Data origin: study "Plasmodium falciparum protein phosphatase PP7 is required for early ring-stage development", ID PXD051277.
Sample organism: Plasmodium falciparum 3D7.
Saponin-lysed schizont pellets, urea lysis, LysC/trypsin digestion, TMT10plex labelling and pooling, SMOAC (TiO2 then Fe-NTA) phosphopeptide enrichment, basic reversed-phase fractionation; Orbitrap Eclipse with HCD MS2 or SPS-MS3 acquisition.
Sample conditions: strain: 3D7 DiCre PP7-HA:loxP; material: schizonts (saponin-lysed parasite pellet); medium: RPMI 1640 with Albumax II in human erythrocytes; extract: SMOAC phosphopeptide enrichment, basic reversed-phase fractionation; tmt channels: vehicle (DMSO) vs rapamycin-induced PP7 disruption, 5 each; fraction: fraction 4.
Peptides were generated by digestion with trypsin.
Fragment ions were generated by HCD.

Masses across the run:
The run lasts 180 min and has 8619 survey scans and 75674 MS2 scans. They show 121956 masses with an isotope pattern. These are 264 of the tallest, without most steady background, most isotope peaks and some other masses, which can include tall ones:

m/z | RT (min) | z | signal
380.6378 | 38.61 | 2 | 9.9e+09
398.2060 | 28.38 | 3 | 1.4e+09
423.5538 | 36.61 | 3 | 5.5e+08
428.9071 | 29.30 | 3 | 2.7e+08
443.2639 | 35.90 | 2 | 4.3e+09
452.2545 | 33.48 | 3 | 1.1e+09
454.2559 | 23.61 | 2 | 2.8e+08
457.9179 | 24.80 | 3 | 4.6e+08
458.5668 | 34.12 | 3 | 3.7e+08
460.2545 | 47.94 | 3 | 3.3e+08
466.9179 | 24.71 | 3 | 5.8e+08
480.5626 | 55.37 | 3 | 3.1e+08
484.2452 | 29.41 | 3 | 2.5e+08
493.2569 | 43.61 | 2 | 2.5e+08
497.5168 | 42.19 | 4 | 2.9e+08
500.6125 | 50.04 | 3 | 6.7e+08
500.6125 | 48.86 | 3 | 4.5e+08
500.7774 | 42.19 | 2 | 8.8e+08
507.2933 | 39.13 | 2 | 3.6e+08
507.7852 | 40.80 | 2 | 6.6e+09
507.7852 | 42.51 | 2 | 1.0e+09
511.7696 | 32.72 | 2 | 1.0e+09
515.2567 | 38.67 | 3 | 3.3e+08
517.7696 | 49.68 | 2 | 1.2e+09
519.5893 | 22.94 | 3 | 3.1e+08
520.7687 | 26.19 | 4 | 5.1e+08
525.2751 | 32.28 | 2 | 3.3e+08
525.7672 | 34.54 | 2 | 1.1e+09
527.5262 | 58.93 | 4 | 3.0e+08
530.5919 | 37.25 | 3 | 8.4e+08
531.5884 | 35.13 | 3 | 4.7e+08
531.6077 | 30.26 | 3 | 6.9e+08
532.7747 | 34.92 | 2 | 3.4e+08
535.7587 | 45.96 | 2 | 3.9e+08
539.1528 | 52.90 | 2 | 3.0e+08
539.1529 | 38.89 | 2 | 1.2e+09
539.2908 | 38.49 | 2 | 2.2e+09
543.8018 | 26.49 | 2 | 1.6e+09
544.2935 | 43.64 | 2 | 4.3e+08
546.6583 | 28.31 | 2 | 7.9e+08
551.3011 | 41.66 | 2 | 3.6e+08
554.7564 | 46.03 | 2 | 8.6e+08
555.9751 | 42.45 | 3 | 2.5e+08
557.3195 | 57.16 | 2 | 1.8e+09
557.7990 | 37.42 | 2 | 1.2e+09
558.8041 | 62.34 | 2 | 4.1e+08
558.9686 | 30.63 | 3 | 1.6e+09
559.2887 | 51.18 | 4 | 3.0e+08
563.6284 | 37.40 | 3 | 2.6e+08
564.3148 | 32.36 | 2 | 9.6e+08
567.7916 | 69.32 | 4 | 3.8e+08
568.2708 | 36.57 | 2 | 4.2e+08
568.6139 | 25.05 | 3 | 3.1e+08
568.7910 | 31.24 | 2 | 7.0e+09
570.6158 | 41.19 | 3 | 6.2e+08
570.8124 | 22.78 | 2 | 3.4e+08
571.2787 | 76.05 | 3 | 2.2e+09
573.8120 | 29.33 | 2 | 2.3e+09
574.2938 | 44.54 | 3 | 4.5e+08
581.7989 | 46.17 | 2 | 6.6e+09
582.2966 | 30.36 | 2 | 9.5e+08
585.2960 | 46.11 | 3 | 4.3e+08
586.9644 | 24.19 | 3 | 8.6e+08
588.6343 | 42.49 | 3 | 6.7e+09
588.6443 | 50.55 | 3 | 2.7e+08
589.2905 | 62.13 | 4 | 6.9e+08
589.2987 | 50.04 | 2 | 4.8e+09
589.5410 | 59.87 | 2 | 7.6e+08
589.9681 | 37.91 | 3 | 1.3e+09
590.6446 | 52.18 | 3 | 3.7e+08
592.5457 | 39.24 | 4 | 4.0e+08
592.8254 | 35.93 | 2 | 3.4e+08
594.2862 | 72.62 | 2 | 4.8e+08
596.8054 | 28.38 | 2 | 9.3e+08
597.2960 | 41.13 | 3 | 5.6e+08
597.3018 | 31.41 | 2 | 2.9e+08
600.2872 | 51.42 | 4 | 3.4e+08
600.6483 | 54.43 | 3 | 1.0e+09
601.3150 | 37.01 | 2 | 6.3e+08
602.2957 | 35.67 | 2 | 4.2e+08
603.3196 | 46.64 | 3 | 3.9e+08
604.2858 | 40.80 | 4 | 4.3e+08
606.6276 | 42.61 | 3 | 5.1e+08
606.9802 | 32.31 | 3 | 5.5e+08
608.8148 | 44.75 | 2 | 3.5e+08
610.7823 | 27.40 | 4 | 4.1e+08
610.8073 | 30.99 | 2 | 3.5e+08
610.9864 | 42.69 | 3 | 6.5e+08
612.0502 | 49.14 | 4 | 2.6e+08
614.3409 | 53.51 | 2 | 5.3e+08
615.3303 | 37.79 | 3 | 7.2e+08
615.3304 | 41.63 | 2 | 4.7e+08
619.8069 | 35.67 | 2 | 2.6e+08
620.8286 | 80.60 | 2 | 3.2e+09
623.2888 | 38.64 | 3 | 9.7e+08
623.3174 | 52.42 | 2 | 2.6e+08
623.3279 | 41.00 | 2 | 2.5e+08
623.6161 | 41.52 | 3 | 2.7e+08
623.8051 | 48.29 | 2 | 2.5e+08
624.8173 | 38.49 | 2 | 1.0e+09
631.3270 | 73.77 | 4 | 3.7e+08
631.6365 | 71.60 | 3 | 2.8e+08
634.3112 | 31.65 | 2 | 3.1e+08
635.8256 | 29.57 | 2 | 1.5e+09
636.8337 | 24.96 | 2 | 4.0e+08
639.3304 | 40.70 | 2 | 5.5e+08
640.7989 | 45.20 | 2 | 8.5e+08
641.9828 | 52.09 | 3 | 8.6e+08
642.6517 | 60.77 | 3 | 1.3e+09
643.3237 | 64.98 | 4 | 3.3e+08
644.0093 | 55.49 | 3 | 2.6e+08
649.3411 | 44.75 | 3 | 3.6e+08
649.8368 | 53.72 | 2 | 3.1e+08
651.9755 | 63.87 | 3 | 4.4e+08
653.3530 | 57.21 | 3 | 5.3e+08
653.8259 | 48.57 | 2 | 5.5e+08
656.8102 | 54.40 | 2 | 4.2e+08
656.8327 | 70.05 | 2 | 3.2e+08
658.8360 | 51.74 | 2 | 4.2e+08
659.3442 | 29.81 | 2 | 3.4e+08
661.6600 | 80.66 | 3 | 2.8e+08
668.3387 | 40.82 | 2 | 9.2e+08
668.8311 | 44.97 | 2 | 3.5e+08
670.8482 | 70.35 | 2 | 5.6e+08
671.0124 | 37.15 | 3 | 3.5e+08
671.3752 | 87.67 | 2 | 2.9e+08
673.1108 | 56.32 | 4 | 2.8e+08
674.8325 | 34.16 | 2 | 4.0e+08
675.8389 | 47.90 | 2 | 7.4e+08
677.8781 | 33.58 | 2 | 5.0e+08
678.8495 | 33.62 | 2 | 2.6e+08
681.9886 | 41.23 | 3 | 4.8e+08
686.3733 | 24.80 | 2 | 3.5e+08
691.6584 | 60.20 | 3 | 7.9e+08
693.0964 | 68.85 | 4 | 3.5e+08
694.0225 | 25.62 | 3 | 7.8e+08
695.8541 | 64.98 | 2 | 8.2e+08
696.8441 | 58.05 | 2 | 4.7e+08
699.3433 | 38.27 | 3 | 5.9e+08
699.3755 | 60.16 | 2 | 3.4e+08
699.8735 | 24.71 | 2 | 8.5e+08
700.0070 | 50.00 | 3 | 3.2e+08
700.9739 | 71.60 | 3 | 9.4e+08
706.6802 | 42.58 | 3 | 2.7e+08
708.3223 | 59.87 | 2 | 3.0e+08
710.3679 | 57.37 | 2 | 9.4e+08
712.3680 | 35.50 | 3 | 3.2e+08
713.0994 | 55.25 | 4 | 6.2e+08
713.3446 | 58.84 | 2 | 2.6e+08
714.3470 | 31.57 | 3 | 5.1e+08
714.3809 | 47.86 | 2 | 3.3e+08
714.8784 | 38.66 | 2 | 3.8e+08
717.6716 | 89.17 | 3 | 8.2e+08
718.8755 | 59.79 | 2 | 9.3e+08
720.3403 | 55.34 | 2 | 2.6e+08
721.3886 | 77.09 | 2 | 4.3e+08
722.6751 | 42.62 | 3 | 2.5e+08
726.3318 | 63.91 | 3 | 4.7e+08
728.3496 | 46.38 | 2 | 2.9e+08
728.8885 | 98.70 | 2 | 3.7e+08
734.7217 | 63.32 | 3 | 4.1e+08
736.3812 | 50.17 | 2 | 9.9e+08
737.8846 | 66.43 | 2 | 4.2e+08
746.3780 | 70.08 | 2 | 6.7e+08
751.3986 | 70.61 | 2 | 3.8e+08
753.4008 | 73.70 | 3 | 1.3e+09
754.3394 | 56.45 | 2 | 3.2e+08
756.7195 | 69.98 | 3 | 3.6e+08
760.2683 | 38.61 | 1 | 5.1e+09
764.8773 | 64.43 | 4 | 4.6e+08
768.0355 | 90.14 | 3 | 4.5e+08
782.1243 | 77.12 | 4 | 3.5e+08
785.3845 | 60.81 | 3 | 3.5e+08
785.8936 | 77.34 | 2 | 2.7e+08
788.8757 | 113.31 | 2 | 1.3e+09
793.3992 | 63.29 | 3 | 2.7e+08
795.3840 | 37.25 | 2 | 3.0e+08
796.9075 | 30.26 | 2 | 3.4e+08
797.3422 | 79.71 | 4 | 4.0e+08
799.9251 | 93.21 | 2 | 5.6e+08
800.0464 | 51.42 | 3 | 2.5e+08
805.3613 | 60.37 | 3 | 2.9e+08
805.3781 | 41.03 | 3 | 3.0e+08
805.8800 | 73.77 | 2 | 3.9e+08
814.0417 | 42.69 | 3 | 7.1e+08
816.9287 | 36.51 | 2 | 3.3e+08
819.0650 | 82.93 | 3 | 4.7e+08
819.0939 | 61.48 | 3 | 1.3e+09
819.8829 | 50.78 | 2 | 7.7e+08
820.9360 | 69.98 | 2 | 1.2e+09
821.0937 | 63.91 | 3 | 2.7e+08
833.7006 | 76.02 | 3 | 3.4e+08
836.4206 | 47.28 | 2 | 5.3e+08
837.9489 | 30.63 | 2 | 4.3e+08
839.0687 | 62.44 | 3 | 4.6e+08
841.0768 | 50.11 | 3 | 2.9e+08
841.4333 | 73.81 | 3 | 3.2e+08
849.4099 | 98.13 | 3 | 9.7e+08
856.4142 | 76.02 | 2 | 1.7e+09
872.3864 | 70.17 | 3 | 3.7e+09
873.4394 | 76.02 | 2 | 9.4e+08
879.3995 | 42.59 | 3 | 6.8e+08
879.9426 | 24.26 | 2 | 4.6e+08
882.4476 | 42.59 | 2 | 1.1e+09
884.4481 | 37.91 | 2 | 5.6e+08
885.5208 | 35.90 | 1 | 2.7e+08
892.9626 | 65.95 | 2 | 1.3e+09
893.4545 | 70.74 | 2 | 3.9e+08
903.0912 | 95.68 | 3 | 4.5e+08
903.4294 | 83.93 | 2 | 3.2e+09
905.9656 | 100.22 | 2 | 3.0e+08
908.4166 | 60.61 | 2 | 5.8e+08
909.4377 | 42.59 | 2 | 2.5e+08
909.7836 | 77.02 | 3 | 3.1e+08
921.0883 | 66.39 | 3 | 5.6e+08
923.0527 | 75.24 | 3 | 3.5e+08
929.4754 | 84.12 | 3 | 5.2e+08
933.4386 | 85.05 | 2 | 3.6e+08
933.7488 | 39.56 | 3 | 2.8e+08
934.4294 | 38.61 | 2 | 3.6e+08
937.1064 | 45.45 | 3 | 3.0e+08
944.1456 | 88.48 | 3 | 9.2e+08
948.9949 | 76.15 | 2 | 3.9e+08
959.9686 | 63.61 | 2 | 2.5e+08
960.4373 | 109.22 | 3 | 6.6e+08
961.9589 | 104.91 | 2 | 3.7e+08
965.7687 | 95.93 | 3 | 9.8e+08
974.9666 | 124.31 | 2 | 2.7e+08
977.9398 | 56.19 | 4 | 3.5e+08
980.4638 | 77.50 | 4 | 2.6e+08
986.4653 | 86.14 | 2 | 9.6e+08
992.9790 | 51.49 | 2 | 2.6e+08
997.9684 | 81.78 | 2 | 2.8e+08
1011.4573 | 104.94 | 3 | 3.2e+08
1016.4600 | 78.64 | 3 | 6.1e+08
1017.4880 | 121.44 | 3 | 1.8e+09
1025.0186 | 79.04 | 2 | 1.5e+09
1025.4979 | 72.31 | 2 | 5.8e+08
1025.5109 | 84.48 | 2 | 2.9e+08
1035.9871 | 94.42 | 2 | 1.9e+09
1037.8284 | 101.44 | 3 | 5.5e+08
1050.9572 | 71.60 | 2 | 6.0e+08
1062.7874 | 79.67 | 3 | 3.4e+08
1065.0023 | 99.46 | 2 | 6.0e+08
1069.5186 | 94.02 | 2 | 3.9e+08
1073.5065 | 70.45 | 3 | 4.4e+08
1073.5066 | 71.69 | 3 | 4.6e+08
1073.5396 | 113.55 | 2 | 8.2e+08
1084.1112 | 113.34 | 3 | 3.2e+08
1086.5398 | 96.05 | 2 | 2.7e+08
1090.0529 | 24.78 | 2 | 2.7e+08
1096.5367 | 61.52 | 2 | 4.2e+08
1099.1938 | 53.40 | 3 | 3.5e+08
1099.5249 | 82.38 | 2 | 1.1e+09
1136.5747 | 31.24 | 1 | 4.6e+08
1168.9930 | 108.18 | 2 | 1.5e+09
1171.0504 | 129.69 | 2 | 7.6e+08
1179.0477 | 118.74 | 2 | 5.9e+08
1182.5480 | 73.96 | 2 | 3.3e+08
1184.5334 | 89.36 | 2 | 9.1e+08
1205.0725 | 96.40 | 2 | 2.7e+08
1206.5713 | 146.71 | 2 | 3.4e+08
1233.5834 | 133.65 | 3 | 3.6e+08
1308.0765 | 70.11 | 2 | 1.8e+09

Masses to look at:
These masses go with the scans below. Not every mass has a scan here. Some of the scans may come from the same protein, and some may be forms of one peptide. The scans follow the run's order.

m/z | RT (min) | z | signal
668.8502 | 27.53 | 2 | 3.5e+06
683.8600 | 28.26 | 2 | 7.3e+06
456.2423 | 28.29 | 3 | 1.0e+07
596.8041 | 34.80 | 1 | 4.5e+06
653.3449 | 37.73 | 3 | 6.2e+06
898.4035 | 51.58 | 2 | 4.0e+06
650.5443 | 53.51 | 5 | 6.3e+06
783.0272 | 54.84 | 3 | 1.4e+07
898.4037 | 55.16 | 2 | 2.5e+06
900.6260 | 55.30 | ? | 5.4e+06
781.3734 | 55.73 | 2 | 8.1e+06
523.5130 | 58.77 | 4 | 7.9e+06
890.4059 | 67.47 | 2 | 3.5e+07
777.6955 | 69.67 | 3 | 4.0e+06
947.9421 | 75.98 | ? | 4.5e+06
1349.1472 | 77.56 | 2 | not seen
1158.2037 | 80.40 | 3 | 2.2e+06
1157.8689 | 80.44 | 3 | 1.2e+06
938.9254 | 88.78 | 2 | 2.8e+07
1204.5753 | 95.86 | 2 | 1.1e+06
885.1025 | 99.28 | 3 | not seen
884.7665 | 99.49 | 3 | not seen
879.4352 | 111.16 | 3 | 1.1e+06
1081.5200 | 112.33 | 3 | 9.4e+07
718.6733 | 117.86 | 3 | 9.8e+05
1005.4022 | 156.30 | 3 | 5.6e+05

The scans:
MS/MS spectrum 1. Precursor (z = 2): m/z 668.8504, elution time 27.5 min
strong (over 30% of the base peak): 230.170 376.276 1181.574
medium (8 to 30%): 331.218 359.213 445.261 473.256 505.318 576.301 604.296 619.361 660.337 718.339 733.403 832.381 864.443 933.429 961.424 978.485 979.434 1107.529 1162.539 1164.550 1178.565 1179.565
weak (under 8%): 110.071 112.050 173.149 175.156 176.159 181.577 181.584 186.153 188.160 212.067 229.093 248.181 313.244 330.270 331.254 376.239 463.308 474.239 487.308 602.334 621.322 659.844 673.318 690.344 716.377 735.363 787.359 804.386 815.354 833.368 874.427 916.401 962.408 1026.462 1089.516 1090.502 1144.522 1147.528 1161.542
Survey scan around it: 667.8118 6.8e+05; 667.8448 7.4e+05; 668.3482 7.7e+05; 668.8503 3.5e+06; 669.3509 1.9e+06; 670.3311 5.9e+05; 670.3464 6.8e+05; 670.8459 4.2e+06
Best candidate: [+229.1629]-ENMNNEK[+229.1629]
Reliability: confident, 99%
Protein: Merozoite surface protein 10 (PF3D7_0620400, C6KT44)
Peaks accounted for: int NN (229.093); intact tag (230.170); a1 (331.218); b1 (359.213); y1 (376.276); a2 (445.261); b2 (473.256); y2-H2O (487.308); y2 (505.318); a3 (576.301); y3-NH3 (602.334); b3 (604.296); y3 (619.361); parent-H2O++ (659.844); parent-NH3++ (660.337); a4 (690.344); y4-NH3 (716.377); b4 (718.339); y4 (733.403); a5 (804.386); b5-NH3 (815.354); b5 (832.381); y5 (864.443); a6 (933.429); b6 (961.424); y6 (978.485)

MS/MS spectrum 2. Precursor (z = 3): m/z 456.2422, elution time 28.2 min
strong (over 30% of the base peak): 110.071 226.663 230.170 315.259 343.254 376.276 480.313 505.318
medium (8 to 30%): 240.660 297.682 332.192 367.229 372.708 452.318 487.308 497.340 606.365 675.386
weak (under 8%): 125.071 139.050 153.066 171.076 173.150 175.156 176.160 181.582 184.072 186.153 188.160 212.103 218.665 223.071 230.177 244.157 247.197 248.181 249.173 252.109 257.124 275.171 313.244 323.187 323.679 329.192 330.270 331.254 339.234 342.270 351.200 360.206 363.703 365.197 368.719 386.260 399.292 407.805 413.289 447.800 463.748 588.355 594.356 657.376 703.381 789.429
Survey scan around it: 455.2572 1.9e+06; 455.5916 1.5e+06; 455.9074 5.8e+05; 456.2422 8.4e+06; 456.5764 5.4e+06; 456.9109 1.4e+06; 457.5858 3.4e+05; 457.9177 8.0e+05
Best candidate: [+229.1629]-IHNS[+79.9663]TEK[+229.1629]
Reliability: confident, 99%
Protein: SET domain protein, putative (PF3D7_0403900, Q8I1Z0)
Peaks accounted for: imm H (110.071); intact tag (230.170); b2++ (240.660); y2-H2O++ (244.157); int HN (252.109); b3++ (297.682); a1 (315.259); b4-H3PO4++ (332.192); b1 (343.254); y1 (376.276); a2 (452.318); y6-H3PO4++ (463.748); b2 (480.313); y2-H2O (487.308); y2 (505.318); y3-H2O (588.355); b3 (594.356); y3 (606.365); y4-H3PO4 (675.386); y5-H3PO4 (789.429)

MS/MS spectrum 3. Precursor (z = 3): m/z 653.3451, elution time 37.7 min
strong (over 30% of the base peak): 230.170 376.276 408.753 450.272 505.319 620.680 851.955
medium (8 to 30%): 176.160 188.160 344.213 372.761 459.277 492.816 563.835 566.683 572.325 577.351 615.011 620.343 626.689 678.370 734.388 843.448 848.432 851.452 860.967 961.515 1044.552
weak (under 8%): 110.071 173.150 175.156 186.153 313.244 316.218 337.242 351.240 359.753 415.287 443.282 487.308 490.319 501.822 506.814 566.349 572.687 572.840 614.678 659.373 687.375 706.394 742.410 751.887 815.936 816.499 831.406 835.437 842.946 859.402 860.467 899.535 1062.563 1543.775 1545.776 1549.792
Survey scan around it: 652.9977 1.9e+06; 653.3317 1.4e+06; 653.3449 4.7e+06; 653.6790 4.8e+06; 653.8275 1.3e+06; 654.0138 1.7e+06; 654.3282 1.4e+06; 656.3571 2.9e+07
Best candidate: [+229.1629]-NK[+229.1629]DT[+79.9663]INNDEK[+229.1629]
Reliability: confident, 99%
Protein: Enhancer of polycomb-like protein (PF3D7_1316900, C0H5C0)
Peaks accounted for: intact tag (230.170); a1 (316.218); b1 (344.213); b2++ (351.240); y1 (376.276); b3++ (408.753); b4-H3PO4++ (450.272); y2-H2O (487.308); y2 (505.319); b5-H3PO4++ (506.814); b6-H3PO4++ (563.835); y3 (620.343); parent-H3PO4+++ (620.680); b8-H3PO4++ (678.370); y4 (734.388); b3 (816.499); y5-NH3 (831.406); y5 (848.432); b4-H3PO4 (899.535); y6 (961.515); y7-H3PO4 (1044.552)

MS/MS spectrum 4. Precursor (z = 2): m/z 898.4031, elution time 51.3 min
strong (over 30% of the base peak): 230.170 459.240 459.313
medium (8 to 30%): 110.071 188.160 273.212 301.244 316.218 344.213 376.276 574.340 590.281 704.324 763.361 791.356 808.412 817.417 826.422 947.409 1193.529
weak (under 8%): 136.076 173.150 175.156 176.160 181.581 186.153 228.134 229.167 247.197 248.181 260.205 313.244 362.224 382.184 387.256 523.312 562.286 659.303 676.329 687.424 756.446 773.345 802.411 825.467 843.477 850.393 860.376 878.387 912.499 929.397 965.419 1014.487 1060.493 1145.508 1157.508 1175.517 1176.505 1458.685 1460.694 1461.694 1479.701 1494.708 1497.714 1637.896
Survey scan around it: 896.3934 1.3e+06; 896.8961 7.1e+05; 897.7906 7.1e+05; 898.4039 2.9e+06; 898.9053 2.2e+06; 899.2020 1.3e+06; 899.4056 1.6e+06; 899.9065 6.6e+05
Best candidate: [+229.1629]-NDMNSSS[+79.9663]LDM[+15.9949]K[+229.1629]
Reliability: fairly confident, 95%
Protein: Exportin-1, putative (PF3D7_0302900, O77312)
Peaks accounted for: intact tag (230.170); a1 (316.218); b1 (344.213); y1 (376.276); b2 (459.240); y2-CH4SO (459.313); y2 (523.312); a3 (562.286); y3-CH4SO (574.340); b3 (590.281); a4 (676.329); y4-CH4SO (687.424); b4 (704.324); a5 (763.361); b5-H2O (773.345); b5 (791.356); a6 (850.393); b6-H2O (860.376); b6 (878.387); b7-H3PO4 (947.409); b8-H3PO4 (1060.493); b9-H3PO4 (1175.517)

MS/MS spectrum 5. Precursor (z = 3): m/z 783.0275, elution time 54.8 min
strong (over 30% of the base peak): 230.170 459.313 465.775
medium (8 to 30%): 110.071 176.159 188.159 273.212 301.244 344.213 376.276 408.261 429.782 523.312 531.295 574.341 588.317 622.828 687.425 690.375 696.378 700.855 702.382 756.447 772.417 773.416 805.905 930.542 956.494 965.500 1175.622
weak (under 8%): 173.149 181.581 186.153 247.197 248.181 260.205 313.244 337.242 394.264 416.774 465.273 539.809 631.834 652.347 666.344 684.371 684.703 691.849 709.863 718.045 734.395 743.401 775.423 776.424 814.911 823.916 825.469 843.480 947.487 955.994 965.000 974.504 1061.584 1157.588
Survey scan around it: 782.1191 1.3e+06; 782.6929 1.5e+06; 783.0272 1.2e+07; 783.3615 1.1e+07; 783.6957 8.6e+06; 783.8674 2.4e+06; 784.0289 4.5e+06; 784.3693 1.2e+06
Against scan 4, the neutral mass is about 551.27 Da heavier. The peaks in common include that scan's b1, y1 and y2.
Best candidate: [+229.1629]-NK[+229.1629]NDMNS[+79.9663]SS[+79.9663]LDM[+15.9949]K[+229.1629]
Reliability: tentative, 60%
Competing matches: [+229.1629]-NK[+229.1629]NDMNSS[+79.9663]S[+79.9663]LDM[+15.9949]K[+229.1629] (doubtful, 25%); [+229.1629]-NK[+229.1629]NDMNS[+79.9663]S[+79.9663]SLDM[+15.9949]K[+229.1629] (doubtful, 10%)
The peaks do not settle the modification site.
Protein: Exportin-1, putative (PF3D7_0302900, O77312)
Peaks accounted for (best match): intact tag (230.170); b1 (344.213); y1 (376.276); b3++ (408.261); y2-CH4SO (459.313); b4++ (465.775); y2 (523.312); b5++ (531.295); y3-CH4SO (574.341); b6++ (588.317); b7-H3PO4++ (622.828); b8-H3PO4++ (666.344); y4-CH4SO (687.425); y4-NH3 (734.395); b4 (930.542); b5 (1061.584); b6 (1175.622)

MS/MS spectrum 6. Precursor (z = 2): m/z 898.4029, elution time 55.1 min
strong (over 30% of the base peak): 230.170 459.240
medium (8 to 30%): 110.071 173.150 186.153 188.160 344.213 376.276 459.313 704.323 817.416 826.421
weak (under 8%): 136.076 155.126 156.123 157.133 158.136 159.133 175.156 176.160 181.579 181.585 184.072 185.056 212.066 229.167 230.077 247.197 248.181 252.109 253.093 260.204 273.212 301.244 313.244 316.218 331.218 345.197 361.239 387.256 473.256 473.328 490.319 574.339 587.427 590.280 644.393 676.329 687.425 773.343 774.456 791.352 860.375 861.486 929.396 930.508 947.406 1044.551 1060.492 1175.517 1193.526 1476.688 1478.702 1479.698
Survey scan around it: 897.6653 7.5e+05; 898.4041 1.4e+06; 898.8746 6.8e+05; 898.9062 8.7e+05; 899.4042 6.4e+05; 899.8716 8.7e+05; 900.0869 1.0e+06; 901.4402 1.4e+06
Same precursor as scan 4, but 4 min later. A modification may sit on another residue here, which would move the fragments between the two sites. The peaks in common include that scan's b1, b2, b3, b4, b5 and y1.
Best candidate: [+229.1629]-NDMNSS[+79.9663]SLDM[+15.9949]K[+229.1629]
Reliability: tentative, 50%
Competing matches: [+229.1629]-NDMNSSS[+79.9663]LDM[+15.9949]K[+229.1629] (tentative, 45%); [+229.1629]-NDMNS[+79.9663]SSLDM[+15.9949]K[+229.1629] (doubtful, 5%)
The peaks do not settle the modification site.
Protein: Exportin-1, putative (PF3D7_0302900, O77312)
Peaks accounted for (best match): intact tag (230.170); a1 (316.218); b1 (344.213); y1 (376.276); b2 (459.240); y2-CH4SO (459.313); y3-CH4SO (574.339); b3 (590.280); a4 (676.329); y4-CH4SO (687.425); b4 (704.323); b5-H2O (773.343); y5-CH4SO (774.456); b5 (791.352); b6-H3PO4 (860.375); b7-H3PO4 (947.406); b8-H3PO4 (1060.492); b9-H3PO4 (1175.517)

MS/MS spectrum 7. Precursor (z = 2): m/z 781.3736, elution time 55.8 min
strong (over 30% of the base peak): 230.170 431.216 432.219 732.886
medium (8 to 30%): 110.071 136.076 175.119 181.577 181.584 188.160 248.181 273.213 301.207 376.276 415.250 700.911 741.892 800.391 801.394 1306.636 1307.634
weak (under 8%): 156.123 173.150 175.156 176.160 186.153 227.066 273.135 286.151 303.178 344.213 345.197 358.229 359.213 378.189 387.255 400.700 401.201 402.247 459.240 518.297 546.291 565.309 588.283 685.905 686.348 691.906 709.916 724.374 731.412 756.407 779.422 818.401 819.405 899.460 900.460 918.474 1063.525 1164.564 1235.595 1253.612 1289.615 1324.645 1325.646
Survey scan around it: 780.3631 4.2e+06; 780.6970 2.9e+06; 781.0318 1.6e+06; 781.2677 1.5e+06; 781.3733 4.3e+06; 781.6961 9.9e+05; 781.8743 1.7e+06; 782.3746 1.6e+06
Best candidate: [+229.1629]-ANMGT[+79.9663]NVYVQR
Reliability: confident, 99%
Protein: Photosensitized INA-labeled protein PHIL1 (PF3D7_0109000, Q8I253)
Peaks accounted for: imm Y (136.076); y1 (175.119); intact tag (230.170); a1 (273.213); y2-NH3 (286.151); b1 (301.207); y2 (303.178); a2 (387.255); y3 (402.247); b2 (415.250); a3 (518.297); b3 (546.291); y4 (565.309); b5-H3PO4 (686.348); b6-H3PO4 (800.391); b7-H3PO4 (899.460); y8-H3PO4 (918.474)

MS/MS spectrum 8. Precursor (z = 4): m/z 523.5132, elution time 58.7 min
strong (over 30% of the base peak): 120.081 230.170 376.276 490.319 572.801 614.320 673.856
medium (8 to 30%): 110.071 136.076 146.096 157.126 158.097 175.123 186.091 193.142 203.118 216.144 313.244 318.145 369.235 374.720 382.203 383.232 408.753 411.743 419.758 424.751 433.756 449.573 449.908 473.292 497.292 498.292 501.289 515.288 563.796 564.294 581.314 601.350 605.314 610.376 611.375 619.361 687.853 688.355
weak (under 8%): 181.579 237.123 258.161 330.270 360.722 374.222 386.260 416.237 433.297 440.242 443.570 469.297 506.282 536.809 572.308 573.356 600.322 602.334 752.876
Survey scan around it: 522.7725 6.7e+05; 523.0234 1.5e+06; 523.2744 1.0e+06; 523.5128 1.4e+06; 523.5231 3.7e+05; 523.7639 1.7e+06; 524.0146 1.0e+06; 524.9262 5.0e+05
Best candidate: [+229.1629]-ERIHTYDT[+79.9663]FENK[+229.1629]
Reliability: tentative, 55%
Competing matches: [+229.1629]-ERIHT[+79.9663]YDTFENK[+229.1629] (tentative, 45%)
The peaks do not settle the modification site.
Protein: SET domain protein, putative (PF3D7_0403900, Q8I1Z0)
Peaks accounted for (best match): imm H (110.071); imm F (120.081); imm Y (136.076); intact tag (230.170); b2++ (258.161); b4-NH3++ (374.720); y1 (376.276); b7+++ (382.203); b4++ (383.232); b5-H2O++ (424.751); b5++ (433.756); y2-NH3 (473.292); y2 (490.319); b2-NH3 (498.292); b6-H2O++ (506.282); b6++ (515.288); b7-H2O++ (563.796); b7-H2O++ M+1 (564.294); b7++ (572.801); y3-H2O (601.350); y3-NH3 (602.334); b3-NH3 (611.375); b8-H3PO4++ (614.320); y3 (619.361); b9-H3PO4++ (687.853); b9-H3PO4++ M+1 (688.355)

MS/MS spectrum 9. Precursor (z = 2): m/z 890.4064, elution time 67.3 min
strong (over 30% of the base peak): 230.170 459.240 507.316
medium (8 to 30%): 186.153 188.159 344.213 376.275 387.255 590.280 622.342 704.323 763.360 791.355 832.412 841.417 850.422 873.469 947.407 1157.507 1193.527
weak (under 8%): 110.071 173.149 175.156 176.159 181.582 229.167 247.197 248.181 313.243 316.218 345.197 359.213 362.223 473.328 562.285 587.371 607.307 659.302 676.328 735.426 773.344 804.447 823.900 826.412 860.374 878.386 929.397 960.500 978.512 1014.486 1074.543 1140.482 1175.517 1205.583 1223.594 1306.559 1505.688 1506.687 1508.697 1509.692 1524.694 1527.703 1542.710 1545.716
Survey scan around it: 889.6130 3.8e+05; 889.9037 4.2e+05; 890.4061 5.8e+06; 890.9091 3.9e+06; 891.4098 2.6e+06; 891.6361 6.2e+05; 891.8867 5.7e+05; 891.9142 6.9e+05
Against scan 4, this peptide measures about 15.99 Da lighter. The peaks in common include that scan's b1, b2, b3, b4, b5, b6 and y1. Shifted by that mass: scan 4's y2 to 507.316.
Best candidate: [+229.1629]-NDMNSSS[+79.9663]LDMK[+229.1629]
Reliability: confident, 98%
Protein: Exportin-1, putative (PF3D7_0302900, O77312)
Peaks accounted for: intact tag (230.170); a1 (316.218); b1 (344.213); y1 (376.275); b2 (459.240); y2 (507.316); a3 (562.285); b3 (590.280); y3 (622.342); a4 (676.328); b4 (704.323); y4 (735.426); a5 (763.360); b5-H2O (773.344); b5 (791.355); y5-H3PO4 (804.447); parent-H3PO4++ (841.417); b6-H2O (860.374); b6 (878.386); b7-H3PO4 (947.407); y7-H3PO4 (978.512); b9-H3PO4 (1175.517); y9-H3PO4 (1223.594); b10-H3PO4 (1306.559)

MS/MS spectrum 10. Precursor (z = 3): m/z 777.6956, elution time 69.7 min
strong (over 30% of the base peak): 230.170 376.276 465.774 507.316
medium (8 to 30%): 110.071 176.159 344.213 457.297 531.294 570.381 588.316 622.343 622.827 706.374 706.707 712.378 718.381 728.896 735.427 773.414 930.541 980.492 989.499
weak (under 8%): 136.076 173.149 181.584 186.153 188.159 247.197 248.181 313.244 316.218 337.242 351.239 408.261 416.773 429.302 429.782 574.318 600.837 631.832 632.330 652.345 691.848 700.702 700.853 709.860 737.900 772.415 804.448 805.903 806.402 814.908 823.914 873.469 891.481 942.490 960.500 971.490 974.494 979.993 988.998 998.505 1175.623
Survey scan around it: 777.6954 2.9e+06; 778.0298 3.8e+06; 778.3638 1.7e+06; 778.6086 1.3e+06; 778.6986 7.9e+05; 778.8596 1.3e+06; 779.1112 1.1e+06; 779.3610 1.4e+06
Compared with scan 9, the neutral mass is about 551.27 Da heavier. Shared peaks include that scan's b1, y1, y2, y3 and y4.
Best candidate: [+229.1629]-NK[+229.1629]NDMNS[+79.9663]SS[+79.9663]LDMK[+229.1629]
Reliability: leaning, 75%
Competing matches: [+229.1629]-NK[+229.1629]NDMNS[+79.9663]S[+79.9663]SLDMK[+229.1629] (doubtful, 15%); [+229.1629]-NK[+229.1629]NDMNSS[+79.9663]S[+79.9663]LDMK[+229.1629] (doubtful, 5%)
The peaks do not settle the modification site.
Protein: Exportin-1, putative (PF3D7_0302900, O77312)
Peaks accounted for (best match): intact tag (230.170); a1 (316.218); b1 (344.213); b2++ (351.239); y1 (376.276); b3++ (408.261); b4++ (465.774); y2 (507.316); b5++ (531.294); b6++ (588.316); y3 (622.343); b7-H3PO4++ (622.827); y4 (735.427); y5-H3PO4 (804.448); y6-H3PO4 (891.481); b4 (930.541); b6 (1175.623)

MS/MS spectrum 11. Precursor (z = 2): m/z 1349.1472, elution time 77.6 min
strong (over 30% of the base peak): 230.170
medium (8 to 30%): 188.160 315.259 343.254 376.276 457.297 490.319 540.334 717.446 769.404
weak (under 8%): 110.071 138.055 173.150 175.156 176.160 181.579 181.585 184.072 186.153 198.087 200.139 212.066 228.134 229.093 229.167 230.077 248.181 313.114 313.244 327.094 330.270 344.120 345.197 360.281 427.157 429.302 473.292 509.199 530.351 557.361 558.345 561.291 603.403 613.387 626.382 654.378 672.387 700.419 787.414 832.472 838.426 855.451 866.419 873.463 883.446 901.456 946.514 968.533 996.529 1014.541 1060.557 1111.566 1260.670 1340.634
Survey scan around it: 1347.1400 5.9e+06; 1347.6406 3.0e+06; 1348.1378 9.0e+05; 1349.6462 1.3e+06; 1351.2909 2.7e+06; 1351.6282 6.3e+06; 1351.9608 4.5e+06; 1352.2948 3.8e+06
Best candidate: [+229.1629]-INTNDNINNDS[+79.9663]LNNDNINK[+229.1629]
Reliability: confident, 99%
Protein: Enhancer of polycomb-like protein (PF3D7_1316900, C0H5C0)
Peaks accounted for: int NI-CO (200.139); int NI (228.134); int NN (229.093); int ND (230.077); intact tag (230.170); a1 (315.259); b1 (343.254); int NDN (344.120); y1 (376.276); a2 (429.302); b2 (457.297); y2-NH3 (473.292); y2 (490.319); a3 (530.351); b3-H2O (540.334); b3 (558.345); y3 (603.403); b4-H2O (654.378); b4 (672.387); y4-NH3 (700.419); y4 (717.446); b5-H2O (769.404); b5 (787.414); y5 (832.472); a6 (873.463); b6-H2O (883.446); b6 (901.456); y6 (946.514); b7-H2O (996.529); b7 (1014.541); y7 (1060.557); b8-NH3 (1111.566); y9 (1340.634)

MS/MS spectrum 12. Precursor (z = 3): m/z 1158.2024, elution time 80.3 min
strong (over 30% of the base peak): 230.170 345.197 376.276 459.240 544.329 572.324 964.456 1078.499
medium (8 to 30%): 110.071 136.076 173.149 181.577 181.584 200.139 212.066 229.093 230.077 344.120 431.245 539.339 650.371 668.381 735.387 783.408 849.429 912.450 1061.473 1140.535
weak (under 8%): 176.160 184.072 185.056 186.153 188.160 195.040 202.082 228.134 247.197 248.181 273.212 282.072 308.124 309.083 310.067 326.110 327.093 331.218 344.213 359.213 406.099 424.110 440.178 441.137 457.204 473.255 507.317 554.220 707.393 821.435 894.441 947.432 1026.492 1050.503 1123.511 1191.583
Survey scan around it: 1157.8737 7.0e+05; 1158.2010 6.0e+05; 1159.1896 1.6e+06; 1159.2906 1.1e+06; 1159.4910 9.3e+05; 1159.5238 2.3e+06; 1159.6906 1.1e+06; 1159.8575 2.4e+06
Best candidate: [+229.1629]-DNIYNDNINNDNINNDNINNEDEYK[+229.1629] isolated at M+1
Reliability: fairly confident, 85%
Protein: Merozoite surface protein 10 (PF3D7_0620400, C6KT44)
Peaks accounted for: imm Y (136.076); int NI-CO (200.139); int ND-CO (202.082); int NI (228.134); int NN (229.093); int ND (230.077); intact tag (230.170); int NDN (344.120); b1 (345.197); y1 (376.276); a2 (431.245); int NDNI (457.204); b2 (459.240); y2 (539.339); a3 (544.329); b3 (572.324); y3-H2O (650.371); y3 (668.381); a4 (707.393); b4 (735.387); y4 (783.408); a5 (821.435); b5 (849.429); y5-H2O (894.441); y5 (912.450); b6-NH3 (947.432); b6 (964.456); y6 (1026.492); a7 (1050.503); b7-NH3 (1061.473); b7 (1078.499); y7-NH3 (1123.511); y7 (1140.535); b8 (1191.583)

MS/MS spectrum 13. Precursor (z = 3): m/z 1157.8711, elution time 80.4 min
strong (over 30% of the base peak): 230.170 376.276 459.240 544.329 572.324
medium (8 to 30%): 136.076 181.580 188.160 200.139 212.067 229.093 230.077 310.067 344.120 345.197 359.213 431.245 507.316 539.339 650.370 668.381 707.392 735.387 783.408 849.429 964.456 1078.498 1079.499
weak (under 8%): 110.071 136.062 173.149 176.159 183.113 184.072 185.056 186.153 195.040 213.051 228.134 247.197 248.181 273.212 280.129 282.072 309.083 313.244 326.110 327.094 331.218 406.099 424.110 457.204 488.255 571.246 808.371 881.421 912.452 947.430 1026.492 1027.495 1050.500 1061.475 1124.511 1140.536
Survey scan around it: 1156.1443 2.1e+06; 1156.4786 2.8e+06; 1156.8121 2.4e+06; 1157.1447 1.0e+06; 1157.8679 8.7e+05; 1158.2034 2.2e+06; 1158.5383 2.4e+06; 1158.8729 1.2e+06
Best candidate: [+229.1629]-DNIYNDNINNDNINNDNINNEDEYK[+229.1629]
Reliability: confident, 99%
Protein: Merozoite surface protein 10 (PF3D7_0620400, C6KT44)
Peaks accounted for: imm Y (136.076); int NI-CO (200.139); int NI (228.134); int NN (229.093); int ND (230.077); intact tag (230.170); int NDN (344.120); b1 (345.197); y1 (376.276); a2 (431.245); int NDNI (457.204); b2 (459.240); y2 (539.339); a3 (544.329); b3 (572.324); y3-H2O (650.370); y3 (668.381); a4 (707.392); b4 (735.387); y4 (783.408); b5 (849.429); y5 (912.452); b6-NH3 (947.430); b6 (964.456); y6 (1026.492); y6 M+1 (1027.495); a7 (1050.500); b7-NH3 (1061.475); b7 (1078.498); b7 M+1 (1079.499); y7 (1140.536)

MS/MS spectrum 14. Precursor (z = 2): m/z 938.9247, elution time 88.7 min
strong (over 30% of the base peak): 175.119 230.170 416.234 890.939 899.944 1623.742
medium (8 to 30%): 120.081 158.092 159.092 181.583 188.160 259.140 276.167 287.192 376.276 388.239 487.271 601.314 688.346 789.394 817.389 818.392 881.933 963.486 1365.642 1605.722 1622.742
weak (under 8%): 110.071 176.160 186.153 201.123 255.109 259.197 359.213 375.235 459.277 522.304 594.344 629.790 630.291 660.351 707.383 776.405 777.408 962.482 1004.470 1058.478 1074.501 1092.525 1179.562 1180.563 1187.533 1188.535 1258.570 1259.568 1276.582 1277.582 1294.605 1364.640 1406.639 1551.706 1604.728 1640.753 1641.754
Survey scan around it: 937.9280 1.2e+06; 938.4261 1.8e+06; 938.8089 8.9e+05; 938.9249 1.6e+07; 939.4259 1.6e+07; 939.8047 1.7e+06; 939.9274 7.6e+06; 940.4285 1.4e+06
Best candidate: [+229.1629]-GEANSEWS[+79.9663]NAFVTR
Reliability: confident, 99%
Protein: Photosensitized INA-labeled protein PHIL1 (PF3D7_0109000, Q8I253)
Peaks accounted for: imm F (120.081); y1-NH3 (158.092); imm W (159.092); y1 (175.119); intact tag (230.170); y2-NH3 (259.140); a1 (259.197); y2 (276.167); b1 (287.192); y3 (375.235); a2 (388.239); b2 (416.234); a3 (459.277); b3 (487.271); y4 (522.304); b4 (601.314); a5 (660.351); b5 (688.346); y6 (707.383); y7-H3PO4 (776.405); y7-H3PO4 M+1 (777.408); a6 (789.394); b6 (817.389); y8-H3PO4 (962.482)

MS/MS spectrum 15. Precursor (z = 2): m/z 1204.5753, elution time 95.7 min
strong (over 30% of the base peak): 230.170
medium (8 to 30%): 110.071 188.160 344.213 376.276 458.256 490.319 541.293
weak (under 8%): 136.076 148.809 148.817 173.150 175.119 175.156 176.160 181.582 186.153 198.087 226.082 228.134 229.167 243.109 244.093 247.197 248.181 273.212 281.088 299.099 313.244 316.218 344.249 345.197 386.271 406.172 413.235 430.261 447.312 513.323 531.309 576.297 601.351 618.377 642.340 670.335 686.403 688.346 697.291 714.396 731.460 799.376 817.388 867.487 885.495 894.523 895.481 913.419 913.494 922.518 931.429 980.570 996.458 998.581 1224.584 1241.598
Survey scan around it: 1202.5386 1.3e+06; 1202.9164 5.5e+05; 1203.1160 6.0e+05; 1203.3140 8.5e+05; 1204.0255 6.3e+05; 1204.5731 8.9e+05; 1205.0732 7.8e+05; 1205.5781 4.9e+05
Best candidate: [+229.1629]-NNT[+79.9663]EENM[+15.9949]LNQYIQNK[+229.1629] isolated at M+1
Reliability: leaning, 75%
Competing matches: [+229.1629]-NNTEENM[+15.9949]LNQY[+79.9663]IQNK[+229.1629] isolated at M+1 (doubtful, 20%)
The peaks do not settle the modification site.
Protein: Enhancer of polycomb-like protein (PF3D7_1316900, C0H5C0)
Peaks accounted for (best match): imm Y (136.076); intact tag (230.170); a1 (316.218); b1 (344.213); y1 (376.276); int NQY (406.172); a2 (430.261); b2 (458.256); y2 (490.319); b3-H3PO4 (541.293); y3-NH3 (601.351); y3 (618.377); b4-H3PO4 (670.335); y4 (731.460); b5-H3PO4 (799.376); y5 (894.523); b6-H3PO4 (913.419)

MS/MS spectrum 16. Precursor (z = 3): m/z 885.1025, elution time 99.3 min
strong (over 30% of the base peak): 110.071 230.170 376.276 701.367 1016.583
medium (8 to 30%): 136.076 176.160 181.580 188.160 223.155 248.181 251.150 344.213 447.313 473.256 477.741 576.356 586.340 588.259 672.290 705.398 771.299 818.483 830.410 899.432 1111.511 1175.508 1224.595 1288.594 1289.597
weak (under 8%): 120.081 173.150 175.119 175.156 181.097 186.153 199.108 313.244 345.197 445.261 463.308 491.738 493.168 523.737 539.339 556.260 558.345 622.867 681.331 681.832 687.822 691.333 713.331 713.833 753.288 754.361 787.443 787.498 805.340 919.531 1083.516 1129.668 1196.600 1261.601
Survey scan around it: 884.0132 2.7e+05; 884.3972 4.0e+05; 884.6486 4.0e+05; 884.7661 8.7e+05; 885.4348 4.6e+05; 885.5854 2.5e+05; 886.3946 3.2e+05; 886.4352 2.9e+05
Best candidate: [+229.1629]-NEIDES[+79.9663]M[+15.9949]EIHLPTIEEAK[+229.1629] isolated at M+1
Reliability: confident, 99%
Protein: Exportin-1, putative (PF3D7_0302900, O77312)
Peaks accounted for: imm H (110.071); int PT-H2O (181.097); int PT (199.108); int IH-CO (223.155); intact tag (230.170); int IH (251.150); b1 (344.213); y1 (376.276); a2 (445.261); y2 (447.313); b2 (473.256); a3 (558.345); y3 (576.356); b3 (586.340); b4 (701.367); y4 (705.398); b10-H3PO4++ (713.331); b10-H3PO4++ M+1 (713.833); y5 (818.483); b5 (830.410); b6-H3PO4 (899.432); y6 (919.531); y7 (1016.583); y8 (1129.668); b8-H3PO4 (1175.508); b9-H3PO4 (1288.594); b9-H3PO4 M+1 (1289.597)

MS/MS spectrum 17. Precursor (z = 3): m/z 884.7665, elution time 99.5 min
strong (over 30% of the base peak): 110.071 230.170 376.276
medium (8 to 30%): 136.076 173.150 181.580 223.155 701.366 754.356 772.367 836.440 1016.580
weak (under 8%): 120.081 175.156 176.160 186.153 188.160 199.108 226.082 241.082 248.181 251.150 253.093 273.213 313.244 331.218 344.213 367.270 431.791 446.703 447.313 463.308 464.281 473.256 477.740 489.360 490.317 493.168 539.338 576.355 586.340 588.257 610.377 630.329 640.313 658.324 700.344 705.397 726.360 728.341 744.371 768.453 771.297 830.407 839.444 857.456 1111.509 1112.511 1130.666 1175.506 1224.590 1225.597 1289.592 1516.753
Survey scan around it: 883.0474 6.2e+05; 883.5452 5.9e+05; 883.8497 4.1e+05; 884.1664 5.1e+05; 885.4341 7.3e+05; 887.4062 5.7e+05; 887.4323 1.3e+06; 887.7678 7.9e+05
Best candidate: [+229.1629]-NEIDES[+79.9663]M[+15.9949]EIHLPTIEEAK[+229.1629]
Reliability: confident, 99%
Protein: Exportin-1, putative (PF3D7_0302900, O77312)
Peaks accounted for: imm H (110.071); intact tag (230.170); b1 (344.213); y1 (376.276); y2 (447.313); b2 (473.256); y3 (576.355); b3 (586.340); b4 (701.366); y4 (705.397); b5 (830.407); y7 (1016.580); b8-H3PO4 (1175.506)

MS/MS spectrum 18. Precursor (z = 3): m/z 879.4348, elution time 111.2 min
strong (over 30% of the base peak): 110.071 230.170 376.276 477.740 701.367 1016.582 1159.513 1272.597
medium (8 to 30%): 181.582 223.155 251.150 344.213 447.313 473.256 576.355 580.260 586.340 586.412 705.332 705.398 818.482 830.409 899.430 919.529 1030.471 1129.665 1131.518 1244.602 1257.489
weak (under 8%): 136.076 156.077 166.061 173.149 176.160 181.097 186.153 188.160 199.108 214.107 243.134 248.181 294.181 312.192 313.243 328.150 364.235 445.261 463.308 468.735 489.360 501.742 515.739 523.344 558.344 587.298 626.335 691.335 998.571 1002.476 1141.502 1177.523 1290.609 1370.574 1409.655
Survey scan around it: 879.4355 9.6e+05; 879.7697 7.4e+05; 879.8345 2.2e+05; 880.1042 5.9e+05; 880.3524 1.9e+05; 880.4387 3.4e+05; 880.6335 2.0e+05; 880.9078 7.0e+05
Relative to scan 17, this peptide measures about 16.00 Da lighter. Recurring here: that scan's b3, b4, b5, y1, y2, y3, y4 and y7.
Best candidate: [+229.1629]-NEIDES[+79.9663]MEIHLPTIEEAK[+229.1629]
Reliability: confident, 99%
Protein: Exportin-1, putative (PF3D7_0302900, O77312)
Peaks accounted for: imm H (110.071); int PT-H2O (181.097); int PT (199.108); int IH-CO (223.155); intact tag (230.170); int EI (243.134); int IH (251.150); int LPT-H2O (294.181); int LPT (312.192); b1 (344.213); int IHL (364.235); y1 (376.276); a2 (445.261); y2 (447.313); b2 (473.256); a3 (558.344); y3 (576.355); b3 (586.340); b4 (701.367); b10-H3PO4++ (705.332); y4 (705.398); y5 (818.482); b5 (830.409); b6-H3PO4 (899.430); y6 (919.529); y7-H2O (998.571); y7 (1016.582); b7-H3PO4 (1030.471); y8 (1129.665); b8-H3PO4 (1159.513); b8 (1257.489); b9-H3PO4 (1272.597); b9 (1370.574); b10-H3PO4 (1409.655)

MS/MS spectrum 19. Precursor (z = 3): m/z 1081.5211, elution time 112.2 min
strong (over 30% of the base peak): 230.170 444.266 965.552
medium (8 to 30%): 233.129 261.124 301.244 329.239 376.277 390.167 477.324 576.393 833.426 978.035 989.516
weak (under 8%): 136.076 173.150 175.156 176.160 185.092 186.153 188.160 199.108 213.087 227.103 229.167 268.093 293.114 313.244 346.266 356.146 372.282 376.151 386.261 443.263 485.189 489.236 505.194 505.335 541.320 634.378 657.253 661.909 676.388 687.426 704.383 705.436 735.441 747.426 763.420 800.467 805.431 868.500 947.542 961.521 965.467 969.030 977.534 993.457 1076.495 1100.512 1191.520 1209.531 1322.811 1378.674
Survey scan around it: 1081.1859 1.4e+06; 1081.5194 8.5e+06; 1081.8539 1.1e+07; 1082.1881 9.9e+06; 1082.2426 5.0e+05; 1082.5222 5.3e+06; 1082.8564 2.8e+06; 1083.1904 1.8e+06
Best candidate: [+229.1629]-VDPYEC[+57.0215]T[+79.9663]DPEEEFK[+229.1629]PYEVTK[+229.1629]
Reliability: confident, 99%
Protein: Photosensitized INA-labeled protein PHIL1 (PF3D7_0109000, Q8I253)
Peaks accounted for: imm Y (136.076); int DP-CO (185.092); int PE-CO (199.108); int DP (213.087); int PE (227.103); intact tag (230.170); int PY-CO (233.129); int PY (261.124); int YE (293.114); a1 (301.244); b1 (329.239); int PEE (356.146); int DPY (376.151); y1 (376.277); int PYE (390.167); b2 (444.266); y2 (477.324); int PEEE (485.189); int PYEV (489.236); int DPYE (505.194); int FK[+229.1629] (505.335); b3 (541.320); y3 (576.393); int EFK[+229.1629] (634.378); y7++ (661.909); a4 (676.388); y4-H2O (687.426); b4 (704.383); y4 (705.436); y8++ (735.441); int K[+229.1629]PYE (747.426); int EEFK[+229.1629] (763.420); a5 (805.431); b5 (833.426); y5 (868.500); y6-H2O (947.542); a6 (965.467); y6 (965.552); y12-NH3++ (969.030); y12++ (977.534); y12++ M+1 (978.035); int PEEEFK[+229.1629] (989.516); b6 (993.457); b7-H3PO4 (1076.495); b8-H3PO4 (1191.520); y7 (1322.811)

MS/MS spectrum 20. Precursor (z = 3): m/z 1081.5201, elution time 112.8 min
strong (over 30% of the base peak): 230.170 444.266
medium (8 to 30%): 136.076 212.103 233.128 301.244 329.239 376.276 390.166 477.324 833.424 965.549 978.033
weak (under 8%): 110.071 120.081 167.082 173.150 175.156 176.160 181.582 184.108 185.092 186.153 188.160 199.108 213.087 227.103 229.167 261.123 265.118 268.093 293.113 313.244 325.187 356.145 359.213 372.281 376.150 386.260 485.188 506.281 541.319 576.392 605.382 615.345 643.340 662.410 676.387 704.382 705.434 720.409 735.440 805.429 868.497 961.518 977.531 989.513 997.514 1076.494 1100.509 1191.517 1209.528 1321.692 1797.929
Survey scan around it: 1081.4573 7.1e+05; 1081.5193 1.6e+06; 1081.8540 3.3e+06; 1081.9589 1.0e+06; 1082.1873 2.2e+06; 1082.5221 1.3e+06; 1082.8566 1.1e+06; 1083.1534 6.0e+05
Same precursor as scan 19. Recurring here: scan 19's y1, y2, y3, y4, y5, y6, y8++ and y12++.
Best candidate: [+229.1629]-VDPYEC[+57.0215]T[+79.9663]DPEEEFK[+229.1629]PYEVTK[+229.1629]
Reliability: confident, 99%
Protein: Photosensitized INA-labeled protein PHIL1 (PF3D7_0109000, Q8I253)
Peaks accounted for: imm F (120.081); imm Y (136.076); int DP-CO (185.092); int PE-CO (199.108); int DP (213.087); int PE (227.103); intact tag (230.170); int PY-CO (233.128); int PY (261.123); int YE-CO (265.118); int YE (293.113); a1 (301.244); b1 (329.239); int PEE (356.145); int DPY (376.150); y1 (376.276); int PYE (390.166); b2 (444.266); y2 (477.324); int PEEE (485.188); b3 (541.319); y3 (576.392); a4 (676.387); b4 (704.382); y4 (705.434); y8++ (735.440); a5 (805.429); b5 (833.424); y5 (868.497); y6 (965.549); y12++ (977.531); y12++ M+1 (978.033); int PEEEFK[+229.1629] (989.513); b7-H3PO4 (1076.494); b8-H3PO4 (1191.517)

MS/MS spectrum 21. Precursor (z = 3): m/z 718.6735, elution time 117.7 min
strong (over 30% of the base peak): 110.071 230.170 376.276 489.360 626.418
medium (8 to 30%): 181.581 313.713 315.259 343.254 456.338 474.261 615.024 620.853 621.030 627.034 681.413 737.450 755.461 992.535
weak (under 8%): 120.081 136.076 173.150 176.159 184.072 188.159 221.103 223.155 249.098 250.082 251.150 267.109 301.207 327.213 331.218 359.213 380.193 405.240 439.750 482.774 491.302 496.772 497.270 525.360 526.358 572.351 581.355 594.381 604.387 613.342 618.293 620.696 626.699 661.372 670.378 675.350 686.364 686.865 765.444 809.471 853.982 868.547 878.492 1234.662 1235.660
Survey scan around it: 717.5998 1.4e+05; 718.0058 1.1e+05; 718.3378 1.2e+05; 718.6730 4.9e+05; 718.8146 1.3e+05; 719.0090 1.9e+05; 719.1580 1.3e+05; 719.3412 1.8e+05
Best candidate: [+229.1629]-LLS[+79.9663]S[+79.9663]S[+79.9663]QSNIEHIK[+229.1629]
Reliability: doubtful, 30%
Competing matches: [+229.1629]-LLS[+79.9663]SS[+79.9663]QS[+79.9663]NIEHIK[+229.1629] (doubtful, 30%); [+229.1629]-LLS[+79.9663]S[+79.9663]SQS[+79.9663]NIEHIK[+229.1629] (doubtful, 30%); [+229.1629]-LLSS[+79.9663]S[+79.9663]QS[+79.9663]NIEHIK[+229.1629] (doubtful, 10%)
The peaks do not settle the modification site.
Protein: Inactive protein tyrosine kinase pTKL (pTKL, Q8IIT5)
Peaks accounted for (best match): imm H (110.071); int HI-CO (223.155); intact tag (230.170); int EH-H2O (249.098); int HI (251.150); int EH (267.109); y3++ (313.713); a1 (315.259); b1 (343.254); y1 (376.276); int IEH (380.193); b2 (456.338); y2 (489.360); b3-H3PO4 (525.360); y3 (626.418); y4-H2O (737.450); y4 (755.461); y5 (868.547)

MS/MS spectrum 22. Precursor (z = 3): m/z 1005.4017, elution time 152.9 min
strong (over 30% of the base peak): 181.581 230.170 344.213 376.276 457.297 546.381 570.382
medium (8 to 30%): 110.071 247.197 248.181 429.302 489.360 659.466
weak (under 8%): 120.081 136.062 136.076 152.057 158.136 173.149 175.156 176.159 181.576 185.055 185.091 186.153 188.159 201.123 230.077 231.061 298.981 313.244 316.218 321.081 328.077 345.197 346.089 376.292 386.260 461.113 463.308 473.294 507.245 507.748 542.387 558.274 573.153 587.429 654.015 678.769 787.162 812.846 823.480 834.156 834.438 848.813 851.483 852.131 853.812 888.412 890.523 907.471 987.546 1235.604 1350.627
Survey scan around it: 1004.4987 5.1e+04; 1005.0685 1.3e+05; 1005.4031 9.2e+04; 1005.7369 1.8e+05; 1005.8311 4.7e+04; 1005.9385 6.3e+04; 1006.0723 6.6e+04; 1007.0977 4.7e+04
Best candidate: unknown

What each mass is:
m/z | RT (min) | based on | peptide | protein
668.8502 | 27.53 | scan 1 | [+229.1629]-ENMNNEK[+229.1629] | Merozoite surface protein 10 (C6KT44)
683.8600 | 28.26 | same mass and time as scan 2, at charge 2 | [+229.1629]-IHNS[+79.9663]TEK[+229.1629] | SET domain protein, putative (Q8I1Z0)
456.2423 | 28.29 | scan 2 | [+229.1629]-IHNS[+79.9663]TEK[+229.1629] | SET domain protein, putative (Q8I1Z0)
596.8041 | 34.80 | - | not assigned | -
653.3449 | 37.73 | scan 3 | [+229.1629]-NK[+229.1629]DT[+79.9663]INNDEK[+229.1629] | Enhancer of polycomb-like protein (C0H5C0)
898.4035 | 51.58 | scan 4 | [+229.1629]-NDMNSSS[+79.9663]LDM[+15.9949]K[+229.1629] | Exportin-1, putative (O77312)
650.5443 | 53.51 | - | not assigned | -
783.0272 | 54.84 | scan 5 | [+229.1629]-NK[+229.1629]NDMNS[+79.9663]SS[+79.9663]LDM[+15.9949]K[+229.1629] (site uncertain) | Exportin-1, putative (O77312)
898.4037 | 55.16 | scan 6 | [+229.1629]-NDMNSS[+79.9663]SLDM[+15.9949]K[+229.1629] (site uncertain) | Exportin-1, putative (O77312)
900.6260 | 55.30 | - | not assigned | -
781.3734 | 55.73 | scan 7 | [+229.1629]-ANMGT[+79.9663]NVYVQR | Photosensitized INA-labeled protein PHIL1 (Q8I253)
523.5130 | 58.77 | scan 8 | [+229.1629]-ERIHTYDT[+79.9663]FENK[+229.1629] (site uncertain) | SET domain protein, putative (Q8I1Z0)
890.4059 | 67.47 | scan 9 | [+229.1629]-NDMNSSS[+79.9663]LDMK[+229.1629] | Exportin-1, putative (O77312)
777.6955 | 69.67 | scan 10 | [+229.1629]-NK[+229.1629]NDMNS[+79.9663]SS[+79.9663]LDMK[+229.1629] (site uncertain) | Exportin-1, putative (O77312)
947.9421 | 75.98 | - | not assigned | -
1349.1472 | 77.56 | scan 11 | [+229.1629]-INTNDNINNDS[+79.9663]LNNDNINK[+229.1629] | Enhancer of polycomb-like protein (C0H5C0)
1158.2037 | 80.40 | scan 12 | [+229.1629]-DNIYNDNINNDNINNDNINNEDEYK[+229.1629] isolated at M+1 | Merozoite surface protein 10 (C6KT44)
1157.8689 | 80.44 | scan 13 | [+229.1629]-DNIYNDNINNDNINNDNINNEDEYK[+229.1629] | Merozoite surface protein 10 (C6KT44)
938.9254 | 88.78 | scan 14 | [+229.1629]-GEANSEWS[+79.9663]NAFVTR | Photosensitized INA-labeled protein PHIL1 (Q8I253)
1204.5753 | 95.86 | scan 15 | [+229.1629]-NNT[+79.9663]EENM[+15.9949]LNQYIQNK[+229.1629] isolated at M+1 (site uncertain) | Enhancer of polycomb-like protein (C0H5C0)
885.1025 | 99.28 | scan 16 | [+229.1629]-NEIDES[+79.9663]M[+15.9949]EIHLPTIEEAK[+229.1629] isolated at M+1 | Exportin-1, putative (O77312)
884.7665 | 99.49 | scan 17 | [+229.1629]-NEIDES[+79.9663]M[+15.9949]EIHLPTIEEAK[+229.1629] | Exportin-1, putative (O77312)
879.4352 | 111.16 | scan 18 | [+229.1629]-NEIDES[+79.9663]MEIHLPTIEEAK[+229.1629] | Exportin-1, putative (O77312)
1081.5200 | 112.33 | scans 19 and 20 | [+229.1629]-VDPYEC[+57.0215]T[+79.9663]DPEEEFK[+229.1629]PYEVTK[+229.1629] | Photosensitized INA-labeled protein PHIL1 (Q8I253)
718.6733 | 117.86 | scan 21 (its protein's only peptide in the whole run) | [+229.1629]-LLS[+79.9663]S[+79.9663]S[+79.9663]QSNIEHIK[+229.1629] (site uncertain) | pTKL (rests on one peptide)
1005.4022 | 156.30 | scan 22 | not assigned | -

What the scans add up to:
- Scans 1, 12 and 13: 2 peptides of Merozoite surface protein 10 (PF3D7_0620400, C6KT44). These scans cover residues 49-55 and 63-87 of its 525 residues.
- Scans 2 and 8: 2 peptides of SET domain protein, putative (PF3D7_0403900, Q8I1Z0). These scans cover residues 517-528 and 697-703 of its 1186 residues.
- Scans 3, 11 and 15: 3 peptides of Enhancer of polycomb-like protein (PF3D7_1316900, C0H5C0). These scans cover residues 85-94, 724-738 and 891-909 of its 958 residues.
- Scans 4, 5, 6, 9, 10, 16, 17 and 18: 3 peptides of Exportin-1, putative (PF3D7_0302900, O77312). These scans cover residues 413-425 and 926-943 of its 1254 residues.
- Scans 7, 14, 19 and 20: 3 peptides of Photosensitized INA-labeled protein PHIL1 (PF3D7_0109000, Q8I253). These scans cover residues 74-84 and 169-202 of its 224 residues.